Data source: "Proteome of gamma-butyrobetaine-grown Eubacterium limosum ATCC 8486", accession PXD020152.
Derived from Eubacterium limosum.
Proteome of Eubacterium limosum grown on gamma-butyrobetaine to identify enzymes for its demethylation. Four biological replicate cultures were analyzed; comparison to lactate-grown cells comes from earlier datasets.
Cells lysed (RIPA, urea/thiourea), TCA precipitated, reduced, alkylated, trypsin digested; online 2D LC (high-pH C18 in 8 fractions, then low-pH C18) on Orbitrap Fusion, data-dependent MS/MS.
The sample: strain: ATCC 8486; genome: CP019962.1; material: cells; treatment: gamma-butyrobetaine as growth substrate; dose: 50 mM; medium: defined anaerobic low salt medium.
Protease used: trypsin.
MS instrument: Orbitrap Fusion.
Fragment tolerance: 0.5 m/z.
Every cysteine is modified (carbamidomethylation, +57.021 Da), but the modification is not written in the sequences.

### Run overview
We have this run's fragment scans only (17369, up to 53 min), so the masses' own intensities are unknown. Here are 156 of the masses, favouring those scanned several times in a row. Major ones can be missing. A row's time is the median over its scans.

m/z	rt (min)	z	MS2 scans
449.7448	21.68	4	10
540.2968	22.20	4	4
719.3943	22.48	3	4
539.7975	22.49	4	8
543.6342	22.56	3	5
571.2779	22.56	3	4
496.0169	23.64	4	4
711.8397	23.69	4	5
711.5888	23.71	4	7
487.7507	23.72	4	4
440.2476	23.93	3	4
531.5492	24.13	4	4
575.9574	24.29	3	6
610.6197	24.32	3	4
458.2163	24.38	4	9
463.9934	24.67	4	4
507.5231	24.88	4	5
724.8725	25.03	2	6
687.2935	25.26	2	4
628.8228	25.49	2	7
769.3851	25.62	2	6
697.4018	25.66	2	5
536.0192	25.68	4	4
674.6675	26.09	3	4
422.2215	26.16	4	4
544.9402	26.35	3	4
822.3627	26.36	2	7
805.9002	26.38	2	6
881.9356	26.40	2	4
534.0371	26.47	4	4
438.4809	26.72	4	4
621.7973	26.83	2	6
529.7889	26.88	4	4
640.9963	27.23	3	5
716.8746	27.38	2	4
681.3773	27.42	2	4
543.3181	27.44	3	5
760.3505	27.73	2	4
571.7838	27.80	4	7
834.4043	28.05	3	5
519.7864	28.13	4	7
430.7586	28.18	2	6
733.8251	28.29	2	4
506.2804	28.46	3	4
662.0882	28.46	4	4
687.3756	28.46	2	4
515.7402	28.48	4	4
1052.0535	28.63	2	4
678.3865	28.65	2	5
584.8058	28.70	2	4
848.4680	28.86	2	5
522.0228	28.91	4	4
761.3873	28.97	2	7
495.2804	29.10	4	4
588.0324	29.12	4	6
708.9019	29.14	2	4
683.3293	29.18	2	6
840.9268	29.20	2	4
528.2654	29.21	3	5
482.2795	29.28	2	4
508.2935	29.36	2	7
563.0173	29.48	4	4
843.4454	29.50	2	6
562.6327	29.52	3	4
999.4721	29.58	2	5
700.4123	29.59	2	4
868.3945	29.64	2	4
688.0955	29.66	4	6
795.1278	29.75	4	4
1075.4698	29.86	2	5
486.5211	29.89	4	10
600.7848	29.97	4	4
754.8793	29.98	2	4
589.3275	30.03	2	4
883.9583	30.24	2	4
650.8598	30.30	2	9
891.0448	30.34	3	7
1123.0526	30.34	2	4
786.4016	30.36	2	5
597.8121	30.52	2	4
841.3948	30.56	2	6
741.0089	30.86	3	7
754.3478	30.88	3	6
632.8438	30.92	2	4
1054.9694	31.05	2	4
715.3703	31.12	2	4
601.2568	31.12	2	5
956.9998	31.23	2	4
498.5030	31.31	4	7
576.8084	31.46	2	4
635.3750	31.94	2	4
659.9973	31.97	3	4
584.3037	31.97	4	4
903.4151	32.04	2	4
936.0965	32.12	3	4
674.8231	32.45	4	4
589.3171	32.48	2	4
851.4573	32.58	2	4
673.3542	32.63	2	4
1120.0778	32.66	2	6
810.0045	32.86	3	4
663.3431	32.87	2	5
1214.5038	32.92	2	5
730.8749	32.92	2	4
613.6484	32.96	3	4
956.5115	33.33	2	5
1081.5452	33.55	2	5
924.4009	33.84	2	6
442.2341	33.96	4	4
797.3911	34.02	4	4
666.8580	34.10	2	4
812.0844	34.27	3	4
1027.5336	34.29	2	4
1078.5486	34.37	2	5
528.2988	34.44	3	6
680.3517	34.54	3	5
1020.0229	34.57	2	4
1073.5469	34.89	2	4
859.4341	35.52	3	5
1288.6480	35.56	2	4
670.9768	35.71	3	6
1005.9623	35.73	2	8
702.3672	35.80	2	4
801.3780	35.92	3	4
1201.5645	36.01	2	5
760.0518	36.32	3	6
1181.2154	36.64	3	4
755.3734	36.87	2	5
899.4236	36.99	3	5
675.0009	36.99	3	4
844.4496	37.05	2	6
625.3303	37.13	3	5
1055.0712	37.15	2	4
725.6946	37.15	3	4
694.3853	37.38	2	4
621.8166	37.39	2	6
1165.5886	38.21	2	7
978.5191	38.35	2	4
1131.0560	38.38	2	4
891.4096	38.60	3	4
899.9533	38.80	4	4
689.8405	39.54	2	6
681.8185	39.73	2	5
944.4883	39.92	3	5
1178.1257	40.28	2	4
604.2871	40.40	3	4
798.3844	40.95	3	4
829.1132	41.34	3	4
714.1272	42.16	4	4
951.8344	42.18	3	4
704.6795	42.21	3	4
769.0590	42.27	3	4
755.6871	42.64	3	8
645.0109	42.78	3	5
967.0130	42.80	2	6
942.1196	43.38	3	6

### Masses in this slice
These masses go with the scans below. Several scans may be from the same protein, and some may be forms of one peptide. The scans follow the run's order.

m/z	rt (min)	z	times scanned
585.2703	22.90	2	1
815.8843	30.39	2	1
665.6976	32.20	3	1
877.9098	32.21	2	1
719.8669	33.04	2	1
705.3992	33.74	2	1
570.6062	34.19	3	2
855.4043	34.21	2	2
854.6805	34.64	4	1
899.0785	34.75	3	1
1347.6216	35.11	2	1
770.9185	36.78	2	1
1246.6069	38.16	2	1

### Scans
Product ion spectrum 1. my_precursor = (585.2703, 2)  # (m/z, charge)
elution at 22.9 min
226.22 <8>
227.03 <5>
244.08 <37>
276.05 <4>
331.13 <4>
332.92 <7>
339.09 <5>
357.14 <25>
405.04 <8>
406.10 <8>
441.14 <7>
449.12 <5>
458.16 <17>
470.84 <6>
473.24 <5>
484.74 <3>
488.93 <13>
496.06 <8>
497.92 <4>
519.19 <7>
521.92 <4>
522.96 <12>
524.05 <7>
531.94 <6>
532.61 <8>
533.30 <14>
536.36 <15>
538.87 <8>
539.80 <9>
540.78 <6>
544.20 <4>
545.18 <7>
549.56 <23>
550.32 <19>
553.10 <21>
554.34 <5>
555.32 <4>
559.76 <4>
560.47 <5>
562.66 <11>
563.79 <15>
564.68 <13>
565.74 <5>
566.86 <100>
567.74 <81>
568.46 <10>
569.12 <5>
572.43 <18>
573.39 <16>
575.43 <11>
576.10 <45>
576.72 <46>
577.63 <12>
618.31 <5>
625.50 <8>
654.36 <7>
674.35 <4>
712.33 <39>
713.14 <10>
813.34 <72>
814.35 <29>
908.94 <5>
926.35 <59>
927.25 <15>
Candidates:
#1 DQLTSEYGEK (99%)
Explained peaks: y2 276.05, y6 712.33, y7 813.34, y8 926.35, b2 244.08, b3 357.14, b4 458.16, b5 545.18, b6 674.35, b3-H2O 339.09, b4-NH3 441.14, parent-H2O^2 576.72, y6 isotope 713.14, y7 isotope 814.35, y8 isotope 927.25

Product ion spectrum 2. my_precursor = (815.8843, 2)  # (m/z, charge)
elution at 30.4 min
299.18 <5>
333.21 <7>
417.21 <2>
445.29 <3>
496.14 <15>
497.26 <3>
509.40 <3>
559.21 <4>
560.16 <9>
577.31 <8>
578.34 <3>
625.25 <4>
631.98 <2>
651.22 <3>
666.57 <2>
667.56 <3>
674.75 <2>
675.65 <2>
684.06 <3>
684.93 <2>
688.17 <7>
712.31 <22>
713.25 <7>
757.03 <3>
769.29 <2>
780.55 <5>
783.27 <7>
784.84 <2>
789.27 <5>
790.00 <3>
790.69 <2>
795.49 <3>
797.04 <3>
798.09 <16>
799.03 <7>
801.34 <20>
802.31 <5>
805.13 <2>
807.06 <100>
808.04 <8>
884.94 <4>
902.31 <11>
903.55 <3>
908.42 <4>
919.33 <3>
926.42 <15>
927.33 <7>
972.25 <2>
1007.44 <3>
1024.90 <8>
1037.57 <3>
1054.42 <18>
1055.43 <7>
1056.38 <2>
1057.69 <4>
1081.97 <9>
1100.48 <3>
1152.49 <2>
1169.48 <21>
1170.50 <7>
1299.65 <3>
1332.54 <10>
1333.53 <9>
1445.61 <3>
Relative to scan 1, this peptide measures about 461.23 Da heavier. Shared peaks include scan 1's y6 and y8. Shifted by that mass: that scan's b4 to 919.33 (b8 here).
Candidates:
#1 QGLYDQLTSEYGEK (99%)
Explained peaks: y3 333.21, y4 496.14, y5 625.25, y6 712.31, y8 926.42, y9 1054.42, y10 1169.48, y11 1332.54, y12 1445.61, b3 299.18, b5 577.31, b8 919.33, y8-H2O 908.42, y10-NH3 1152.49, b4-NH3 445.29, b5-H2O 559.21, b5-NH3 560.16, b6-NH3 688.17, b7-NH3 801.34, b8-NH3 902.31, parent-H2O^2 807.06, y4 isotope 497.26, b5 isotope 578.34, y6 isotope 713.25, b7-NH3 isotope 802.31, y8 isotope 927.33, y9 isotope 1055.43, y10 isotope 1170.50, y11 isotope 1333.53

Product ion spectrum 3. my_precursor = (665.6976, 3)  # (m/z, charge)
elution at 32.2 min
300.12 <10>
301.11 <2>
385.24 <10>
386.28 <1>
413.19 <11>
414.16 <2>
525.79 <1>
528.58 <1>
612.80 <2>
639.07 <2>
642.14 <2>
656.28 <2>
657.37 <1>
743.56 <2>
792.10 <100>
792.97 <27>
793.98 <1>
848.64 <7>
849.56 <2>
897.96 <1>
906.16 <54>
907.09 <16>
Candidates:
#1 ALDIPVELGGGIRDEEIAK (60%)
Explained peaks: y15^2 792.10, y16^2 848.64, y17^2 906.16, b3 300.12, b4 413.19, a4 385.24, b4 isotope 414.16

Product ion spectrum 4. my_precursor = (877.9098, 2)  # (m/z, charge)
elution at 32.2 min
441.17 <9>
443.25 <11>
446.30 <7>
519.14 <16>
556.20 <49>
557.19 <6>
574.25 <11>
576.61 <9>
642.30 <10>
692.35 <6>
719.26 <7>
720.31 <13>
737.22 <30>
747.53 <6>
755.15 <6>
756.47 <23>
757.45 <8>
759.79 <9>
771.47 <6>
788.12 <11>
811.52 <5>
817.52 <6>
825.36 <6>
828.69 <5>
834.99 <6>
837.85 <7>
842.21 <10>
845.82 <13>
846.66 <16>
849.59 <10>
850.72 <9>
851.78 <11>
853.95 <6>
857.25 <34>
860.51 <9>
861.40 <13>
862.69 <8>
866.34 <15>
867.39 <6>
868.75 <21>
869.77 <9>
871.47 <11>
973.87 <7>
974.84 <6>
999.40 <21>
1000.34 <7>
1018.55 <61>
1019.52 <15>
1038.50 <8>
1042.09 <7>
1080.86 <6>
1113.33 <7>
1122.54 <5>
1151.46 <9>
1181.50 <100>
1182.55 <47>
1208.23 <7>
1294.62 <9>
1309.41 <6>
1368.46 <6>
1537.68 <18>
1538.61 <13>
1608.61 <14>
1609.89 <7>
Candidates:
#1 DDETIYFDNPVEVAK (99%)
Explained peaks: y4 446.30, y6 642.30, y7 756.47, y8 871.47, y9 1018.55, y10 1181.50, y11 1294.62, b5 574.25, b6 737.22, b8 999.40, b9 1113.33, b13 1537.68, b14 1608.61, y14-H2O^2 811.52, b4-H2O 443.25, b5-H2O 556.20, b6-H2O 719.26, b6-NH3 720.31, b7-H2O 866.34, parent-H2O^2 868.75, y7 isotope 757.45, b8 isotope 1000.34, y9 isotope 1019.52, y10 isotope 1182.55, b13 isotope 1538.61

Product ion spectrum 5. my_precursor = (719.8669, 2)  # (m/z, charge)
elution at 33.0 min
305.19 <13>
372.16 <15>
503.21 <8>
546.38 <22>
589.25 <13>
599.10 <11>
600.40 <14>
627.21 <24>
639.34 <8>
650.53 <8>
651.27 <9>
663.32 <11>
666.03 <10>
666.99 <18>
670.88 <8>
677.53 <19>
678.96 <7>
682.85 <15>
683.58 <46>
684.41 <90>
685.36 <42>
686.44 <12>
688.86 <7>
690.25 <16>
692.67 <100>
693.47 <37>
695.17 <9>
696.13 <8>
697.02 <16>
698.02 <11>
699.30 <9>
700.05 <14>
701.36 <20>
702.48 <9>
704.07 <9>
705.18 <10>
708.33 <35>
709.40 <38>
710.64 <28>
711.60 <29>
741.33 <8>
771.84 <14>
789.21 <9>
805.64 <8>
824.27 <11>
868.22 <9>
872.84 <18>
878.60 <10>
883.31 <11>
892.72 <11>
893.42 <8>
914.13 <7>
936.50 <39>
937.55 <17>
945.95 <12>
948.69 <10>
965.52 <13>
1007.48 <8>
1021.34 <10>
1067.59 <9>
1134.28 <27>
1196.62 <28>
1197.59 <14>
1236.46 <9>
Candidates:
#1 LEEMNLYGAITGK (99%)
Explained peaks: y3 305.19, y6 546.38, y7 709.40, y9 936.50, y10 1067.59, y11 1196.62, y12^2 663.32, b3 372.16, b4 503.21, b7 893.42, b9 1021.34, y8-NH3 805.64, a5 589.25, y9 isotope 937.55, y11 isotope 1197.59

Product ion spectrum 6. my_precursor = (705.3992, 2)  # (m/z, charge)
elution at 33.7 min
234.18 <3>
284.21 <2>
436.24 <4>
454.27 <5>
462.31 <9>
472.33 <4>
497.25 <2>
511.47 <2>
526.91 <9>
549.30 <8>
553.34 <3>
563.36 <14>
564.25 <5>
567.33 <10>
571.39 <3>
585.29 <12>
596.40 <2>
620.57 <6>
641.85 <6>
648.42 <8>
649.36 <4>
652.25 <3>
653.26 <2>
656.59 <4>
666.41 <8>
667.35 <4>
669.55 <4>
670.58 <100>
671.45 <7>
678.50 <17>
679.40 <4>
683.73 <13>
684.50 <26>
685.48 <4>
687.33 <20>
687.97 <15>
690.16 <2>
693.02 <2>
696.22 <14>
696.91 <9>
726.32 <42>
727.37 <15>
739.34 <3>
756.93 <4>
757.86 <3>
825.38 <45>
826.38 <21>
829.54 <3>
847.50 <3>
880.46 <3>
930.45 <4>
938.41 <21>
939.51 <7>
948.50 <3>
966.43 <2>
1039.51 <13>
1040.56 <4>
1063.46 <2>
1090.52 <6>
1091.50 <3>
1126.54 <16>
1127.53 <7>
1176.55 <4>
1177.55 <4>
Candidates:
#1 LGLSTLVYTDISK (99%)
Explained peaks: y2 234.18, y4 462.31, y5 563.36, y6 726.32, y7 825.38, y8 938.41, y9 1039.51, y10 1126.54, b3 284.21, b5 472.33, b6 585.29, b7 684.50, b8 847.50, b9 948.50, b10 1063.46, b11 1176.55, b5-H2O 454.27, b6-H2O 567.33, b7-H2O 666.41, b8-H2O 829.54, b9-H2O 930.45, parent-H2O^2 696.22, y5 isotope 564.25, b7-H2O isotope 667.35, b7 isotope 685.48, y6 isotope 727.37, y7 isotope 826.38, y8 isotope 939.51, y9 isotope 1040.56, y10 isotope 1127.53, b11 isotope 1177.55

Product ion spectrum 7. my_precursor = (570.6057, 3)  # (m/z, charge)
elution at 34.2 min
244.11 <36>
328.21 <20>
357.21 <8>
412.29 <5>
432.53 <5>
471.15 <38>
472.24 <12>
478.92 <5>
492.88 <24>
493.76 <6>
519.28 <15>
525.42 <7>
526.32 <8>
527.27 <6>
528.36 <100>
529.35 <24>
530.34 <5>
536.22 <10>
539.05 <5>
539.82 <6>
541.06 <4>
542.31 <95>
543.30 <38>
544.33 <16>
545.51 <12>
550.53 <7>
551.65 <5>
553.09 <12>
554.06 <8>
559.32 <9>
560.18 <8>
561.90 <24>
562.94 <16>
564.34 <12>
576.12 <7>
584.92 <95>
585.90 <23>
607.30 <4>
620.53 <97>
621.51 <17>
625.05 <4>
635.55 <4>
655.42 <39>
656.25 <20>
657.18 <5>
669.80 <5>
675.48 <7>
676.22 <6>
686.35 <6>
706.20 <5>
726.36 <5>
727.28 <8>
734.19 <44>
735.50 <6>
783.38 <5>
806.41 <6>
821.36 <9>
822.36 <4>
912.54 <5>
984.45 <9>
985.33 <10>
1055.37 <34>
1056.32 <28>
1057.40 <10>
Candidates:
#1 FTQEEADYAIANLPQ (99%)
Explained peaks: y2 244.11, y3 357.21, y4 471.15, y5 542.31, y6 655.42, y7 726.36, b6 706.20, b7 821.36, b8 984.45, b8^2 492.88, b9 1055.37, b9^2 528.36, b10^2 584.92, b11^2 620.53, b13^2 734.19, b9-H2O^2 519.28, y4 isotope 472.24, y5 isotope 543.30, y6 isotope 656.25, b7 isotope 822.36, b9 isotope 1056.32

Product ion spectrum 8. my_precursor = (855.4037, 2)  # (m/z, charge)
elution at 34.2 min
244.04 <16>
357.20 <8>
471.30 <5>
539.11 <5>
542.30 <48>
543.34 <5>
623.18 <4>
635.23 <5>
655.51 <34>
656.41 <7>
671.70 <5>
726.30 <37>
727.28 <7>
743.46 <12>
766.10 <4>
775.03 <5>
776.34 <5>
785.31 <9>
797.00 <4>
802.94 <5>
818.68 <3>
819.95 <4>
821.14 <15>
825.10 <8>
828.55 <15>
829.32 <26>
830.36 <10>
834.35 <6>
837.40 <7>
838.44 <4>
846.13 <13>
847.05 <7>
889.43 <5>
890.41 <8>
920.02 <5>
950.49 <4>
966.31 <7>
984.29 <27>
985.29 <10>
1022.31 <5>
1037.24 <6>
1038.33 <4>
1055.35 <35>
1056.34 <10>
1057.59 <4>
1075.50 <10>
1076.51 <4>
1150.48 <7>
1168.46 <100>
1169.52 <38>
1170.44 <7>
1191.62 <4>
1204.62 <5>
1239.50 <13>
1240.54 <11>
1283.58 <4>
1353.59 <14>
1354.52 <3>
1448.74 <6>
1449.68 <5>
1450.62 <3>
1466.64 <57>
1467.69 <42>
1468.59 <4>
The same neutral mass as scan 7, in a different charge state and at about the same time. Shared peaks include scan 7's b8, b9, y2, y3, y4, y5, y6 and y7.
Candidates:
#1 FTQEEADYAIANLPQ (99%)
Explained peaks: y2 244.04, y3 357.20, y4 471.30, y5 542.30, y6 655.51, y7 726.30, y8 889.43, y10 1075.50, y11 1204.62, b5 635.23, b7 821.14, b8 984.29, b9 1055.35, b10 1168.46, b11 1239.50, b12 1353.59, b13 1466.64, b8-H2O 966.31, b10-H2O 1150.48, b13-H2O 1448.74, parent-H2O^2 846.13, y5 isotope 543.34, y6 isotope 656.41, y7 isotope 727.28, b8 isotope 985.29, b9 isotope 1056.34, y10 isotope 1076.51, b10 isotope 1169.52, b11 isotope 1240.54, b12 isotope 1354.52, b13 isotope 1467.69

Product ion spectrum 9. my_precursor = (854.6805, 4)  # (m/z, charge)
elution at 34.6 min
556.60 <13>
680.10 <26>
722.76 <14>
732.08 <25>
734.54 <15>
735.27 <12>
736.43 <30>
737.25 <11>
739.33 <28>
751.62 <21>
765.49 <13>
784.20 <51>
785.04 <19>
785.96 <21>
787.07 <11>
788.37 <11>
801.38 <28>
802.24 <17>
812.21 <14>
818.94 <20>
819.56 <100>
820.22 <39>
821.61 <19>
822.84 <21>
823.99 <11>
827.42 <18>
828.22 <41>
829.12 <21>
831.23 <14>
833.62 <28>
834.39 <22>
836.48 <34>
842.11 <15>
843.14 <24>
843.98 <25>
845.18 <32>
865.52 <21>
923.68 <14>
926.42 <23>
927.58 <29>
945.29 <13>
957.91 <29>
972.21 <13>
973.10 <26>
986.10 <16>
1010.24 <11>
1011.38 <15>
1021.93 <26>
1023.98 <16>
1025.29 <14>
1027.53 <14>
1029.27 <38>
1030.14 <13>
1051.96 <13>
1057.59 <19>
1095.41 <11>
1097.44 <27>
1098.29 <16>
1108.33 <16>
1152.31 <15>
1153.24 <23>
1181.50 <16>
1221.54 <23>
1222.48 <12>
Candidates:
#1 RWESEGAEYLHLVDLDGAFDGKPQNLEVVK picked at isotope +1 (98%)
Explained peaks: y8 926.42, y16^2 865.52, y19^2 1029.27, b8 945.29, b9 1108.33, b10 1221.54, b12^2 736.43, b13^2 785.96, b17^2 986.10, b10 isotope 1222.48

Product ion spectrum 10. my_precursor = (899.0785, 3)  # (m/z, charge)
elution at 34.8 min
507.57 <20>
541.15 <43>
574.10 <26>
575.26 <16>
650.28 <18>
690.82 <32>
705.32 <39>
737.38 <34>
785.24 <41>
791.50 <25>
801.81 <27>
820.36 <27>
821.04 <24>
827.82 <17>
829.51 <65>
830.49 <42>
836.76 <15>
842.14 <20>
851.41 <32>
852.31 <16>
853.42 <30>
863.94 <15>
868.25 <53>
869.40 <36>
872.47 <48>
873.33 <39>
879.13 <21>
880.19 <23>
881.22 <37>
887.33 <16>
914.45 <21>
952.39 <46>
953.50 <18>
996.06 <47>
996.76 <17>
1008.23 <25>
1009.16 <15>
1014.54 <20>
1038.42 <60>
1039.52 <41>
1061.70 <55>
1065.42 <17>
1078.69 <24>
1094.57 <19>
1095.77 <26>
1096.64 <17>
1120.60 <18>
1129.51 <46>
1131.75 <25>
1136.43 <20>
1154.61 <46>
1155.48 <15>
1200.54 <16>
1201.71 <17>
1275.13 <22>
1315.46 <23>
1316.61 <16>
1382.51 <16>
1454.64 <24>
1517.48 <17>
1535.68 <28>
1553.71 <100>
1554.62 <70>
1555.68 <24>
Candidates:
#1 FSAEAAQYAVDNLDADYNYN(+0.98)ALQK (75%)
#2 FSAEAAQYAVDNLDADYN(+0.98)YNALQK (10%)
#3 FSAEAAQYAVDNLDADYNYNALQ(+0.98)K (10%)
Too few site-determining ions to place the modification firmly.
Explained peaks for the first candidate: y6 737.38, y7 851.41, y8 1014.54, y9 1129.51, y10 1200.54, y11 1315.46, y14^2 829.51, y15^2 879.13, y16^2 914.45, y17^2 996.06, y19^2 1095.77, b7 705.32, b8 868.25, b10 1038.42, b13^2 690.82, b19^2 1061.70, b21^2 1154.61, y14-H2O^2 820.36, b11-NH3 1136.43, y7 isotope 852.31, b8 isotope 869.40, b10 isotope 1039.52, y11 isotope 1316.61

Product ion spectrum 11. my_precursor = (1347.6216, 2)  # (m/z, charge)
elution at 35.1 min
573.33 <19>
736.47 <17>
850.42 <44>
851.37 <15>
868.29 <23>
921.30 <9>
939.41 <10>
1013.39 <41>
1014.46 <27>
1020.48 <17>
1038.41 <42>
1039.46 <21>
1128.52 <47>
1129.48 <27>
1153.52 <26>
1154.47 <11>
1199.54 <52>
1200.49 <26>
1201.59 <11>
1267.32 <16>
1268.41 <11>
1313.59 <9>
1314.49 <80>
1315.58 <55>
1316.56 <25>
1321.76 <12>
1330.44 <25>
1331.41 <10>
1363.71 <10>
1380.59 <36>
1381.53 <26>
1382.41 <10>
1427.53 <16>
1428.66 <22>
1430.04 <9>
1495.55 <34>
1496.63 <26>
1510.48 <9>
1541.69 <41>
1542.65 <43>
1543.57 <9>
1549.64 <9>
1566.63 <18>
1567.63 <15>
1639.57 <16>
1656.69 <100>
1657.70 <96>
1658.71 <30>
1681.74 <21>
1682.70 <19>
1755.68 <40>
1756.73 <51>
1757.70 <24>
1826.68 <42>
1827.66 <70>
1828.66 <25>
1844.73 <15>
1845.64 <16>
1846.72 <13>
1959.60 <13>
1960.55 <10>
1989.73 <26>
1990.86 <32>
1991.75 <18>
Candidates:
#1 FSAEAAQYAVDNLDADYNYNALQK (99%)
Explained peaks: y5 573.33, y6 736.47, y7 850.42, y8 1013.39, y9 1128.52, y10 1199.54, y11 1314.49, y12 1427.53, y13 1541.69, y14 1656.69, y15 1755.68, y16 1826.68, y17 1989.73, b8 868.29, b9 939.41, b10 1038.41, b11 1153.52, b13 1380.59, b14 1495.55, b15 1566.63, b16 1681.74, b17 1844.73, y14-NH3 1639.57, b9-H2O 921.30, b10-H2O 1020.48, b15-NH3 1549.64, y8 isotope 1014.46, b10 isotope 1039.46, y9 isotope 1129.48, b11 isotope 1154.47, y10 isotope 1200.49, y11 isotope 1315.58, b13 isotope 1381.53, b14 isotope 1496.63, y13 isotope 1542.65, b15 isotope 1567.63, y14 isotope 1657.70, b16 isotope 1682.70, y15 isotope 1756.73, b17 isotope 1845.64, y17 isotope 1990.86

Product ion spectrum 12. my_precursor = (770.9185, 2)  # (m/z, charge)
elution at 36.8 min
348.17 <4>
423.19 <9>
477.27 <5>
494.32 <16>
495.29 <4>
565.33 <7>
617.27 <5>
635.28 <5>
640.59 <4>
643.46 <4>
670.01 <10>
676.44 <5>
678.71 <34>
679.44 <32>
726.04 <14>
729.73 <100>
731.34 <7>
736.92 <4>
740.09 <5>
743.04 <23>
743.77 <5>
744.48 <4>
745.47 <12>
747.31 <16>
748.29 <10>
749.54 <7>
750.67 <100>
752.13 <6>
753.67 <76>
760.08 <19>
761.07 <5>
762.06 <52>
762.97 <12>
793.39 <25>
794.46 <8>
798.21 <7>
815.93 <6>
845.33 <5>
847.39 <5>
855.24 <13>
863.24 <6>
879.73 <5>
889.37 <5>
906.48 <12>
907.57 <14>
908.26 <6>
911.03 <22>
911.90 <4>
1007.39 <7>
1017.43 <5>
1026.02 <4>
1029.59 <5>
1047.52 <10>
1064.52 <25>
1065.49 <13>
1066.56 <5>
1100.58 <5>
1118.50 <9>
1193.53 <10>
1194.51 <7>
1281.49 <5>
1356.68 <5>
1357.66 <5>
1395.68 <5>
Candidates:
#1 ALYEGTLDLAAYLK (50%)
#2 ALYEGTIDLAAYLK (50%)
These differ only by I and L, which have the same mass.
Explained peaks for the first candidate: y3 423.19, y4 494.32, y5 565.33, y7 793.39, y8 906.48, y10 1064.52, y11 1193.53, y12 1356.68, y12^2 678.71, b3 348.17, b6 635.28, b8 863.24, b10 1047.52, b11 1118.50, b12 1281.49, y8-NH3 889.37, y12-H2O^2 670.01, b6-H2O 617.27, b7-NH3 731.34, b8-H2O 845.33, b10-H2O 1029.59, b11-H2O 1100.58, parent-H2O^2 762.06, y4 isotope 495.29, y7 isotope 794.46, y10 isotope 1065.49, y11 isotope 1194.51, y12 isotope 1357.66

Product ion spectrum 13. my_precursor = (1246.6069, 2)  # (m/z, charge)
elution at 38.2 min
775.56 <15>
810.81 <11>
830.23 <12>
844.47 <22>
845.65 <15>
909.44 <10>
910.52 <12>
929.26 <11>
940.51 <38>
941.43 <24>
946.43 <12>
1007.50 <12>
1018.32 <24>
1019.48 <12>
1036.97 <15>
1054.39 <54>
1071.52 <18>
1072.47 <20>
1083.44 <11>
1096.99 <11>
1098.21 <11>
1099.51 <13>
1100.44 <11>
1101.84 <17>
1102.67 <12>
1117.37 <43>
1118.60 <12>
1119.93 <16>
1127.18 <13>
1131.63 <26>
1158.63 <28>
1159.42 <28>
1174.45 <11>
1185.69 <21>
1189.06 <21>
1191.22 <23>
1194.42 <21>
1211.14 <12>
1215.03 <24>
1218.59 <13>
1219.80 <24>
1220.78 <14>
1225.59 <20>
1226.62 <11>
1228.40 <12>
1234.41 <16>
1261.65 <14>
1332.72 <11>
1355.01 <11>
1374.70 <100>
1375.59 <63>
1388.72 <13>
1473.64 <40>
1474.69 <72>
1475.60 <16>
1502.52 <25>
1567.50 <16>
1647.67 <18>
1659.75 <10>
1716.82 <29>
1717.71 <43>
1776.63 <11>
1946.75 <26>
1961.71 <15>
Candidates:
#1 DGIVCTEGWVESSNIEALELAAK picked at isotope +1 (99%)
Explained peaks: y8 844.47, y10 1071.52, y11 1158.63, y13 1374.70, y14 1473.64, y15 1659.75, y16 1716.82, y18 1946.75, y19^2 1054.39, b9 1018.32, b10 1117.37, b15 1647.67, b16 1776.63, y9-NH3 940.51, b10-H2O 1099.51, b11-H2O 1228.40, y8 isotope 845.65, y9-NH3 isotope 941.43, b9 isotope 1019.48, b10-H2O isotope 1100.44, y13 isotope 1375.59

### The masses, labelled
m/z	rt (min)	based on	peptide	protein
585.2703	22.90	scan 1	DQLTSEYGEK	Putative host cell surface-exposed lipoprotein Ltp-like HTH region domain-containing protein (A0AAC9W1L5)
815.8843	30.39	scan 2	QGLYDQLTSEYGEK	Putative host cell surface-exposed lipoprotein Ltp-like HTH region domain-containing protein (A0AAC9W1L5)
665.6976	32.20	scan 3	ALDIPVELGGGIRDEEIAK (uncertain)	hisA, if the peptide is right
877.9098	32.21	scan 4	DDETIYFDNPVEVAK	hisA
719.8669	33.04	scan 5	LEEMNLYGAITGK	hisA
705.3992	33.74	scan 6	LGLSTLVYTDISK	hisA
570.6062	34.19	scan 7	FTQEEADYAIANLPQ	Putative host cell surface-exposed lipoprotein Ltp-like HTH region domain-containing protein (A0AAC9W1L5)
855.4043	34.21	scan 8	FTQEEADYAIANLPQ	Putative host cell surface-exposed lipoprotein Ltp-like HTH region domain-containing protein (A0AAC9W1L5)
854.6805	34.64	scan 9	RWESEGAEYLHLVDLDGAFDGKPQNLEVVK picked at isotope +1	hisA
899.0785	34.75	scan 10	FSAEAAQYAVDNLDADYNYN(+0.98)ALQK (site uncertain)	Putative host cell surface-exposed lipoprotein Ltp-like HTH region domain-containing protein (A0AAC9W1L5)
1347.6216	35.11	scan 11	FSAEAAQYAVDNLDADYNYNALQK	Putative host cell surface-exposed lipoprotein Ltp-like HTH region domain-containing protein (A0AAC9W1L5)
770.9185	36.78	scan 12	ALYEGTLDLAAYLK (I or L uncertain)	hisA
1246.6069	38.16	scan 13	DGIVCTEGWVESSNIEALELAAK picked at isotope +1	hisA

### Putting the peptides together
- Scans 1, 2, 7, 8, 10 and 11: 4 peptides of Putative host cell surface-exposed lipoprotein Ltp-like HTH region domain-containing protein (B2M23_00190, A0AAC9W1L5). These scans cover residues 129-166 and 193-207 of its 207 residues.
- Scans 4, 5, 6, 9, 12 and 13: 6 peptides of 1-(5-phosphoribosyl)-5-[(5-phosphoribosylamino)methylideneamino] imidazole-4-carboxamide isomerase (hisA, A0ABT5US75). These scans cover residues 23-67, 132-154, 158-170 and 208-234 of its 237 residues. Scan 3 may belong here too.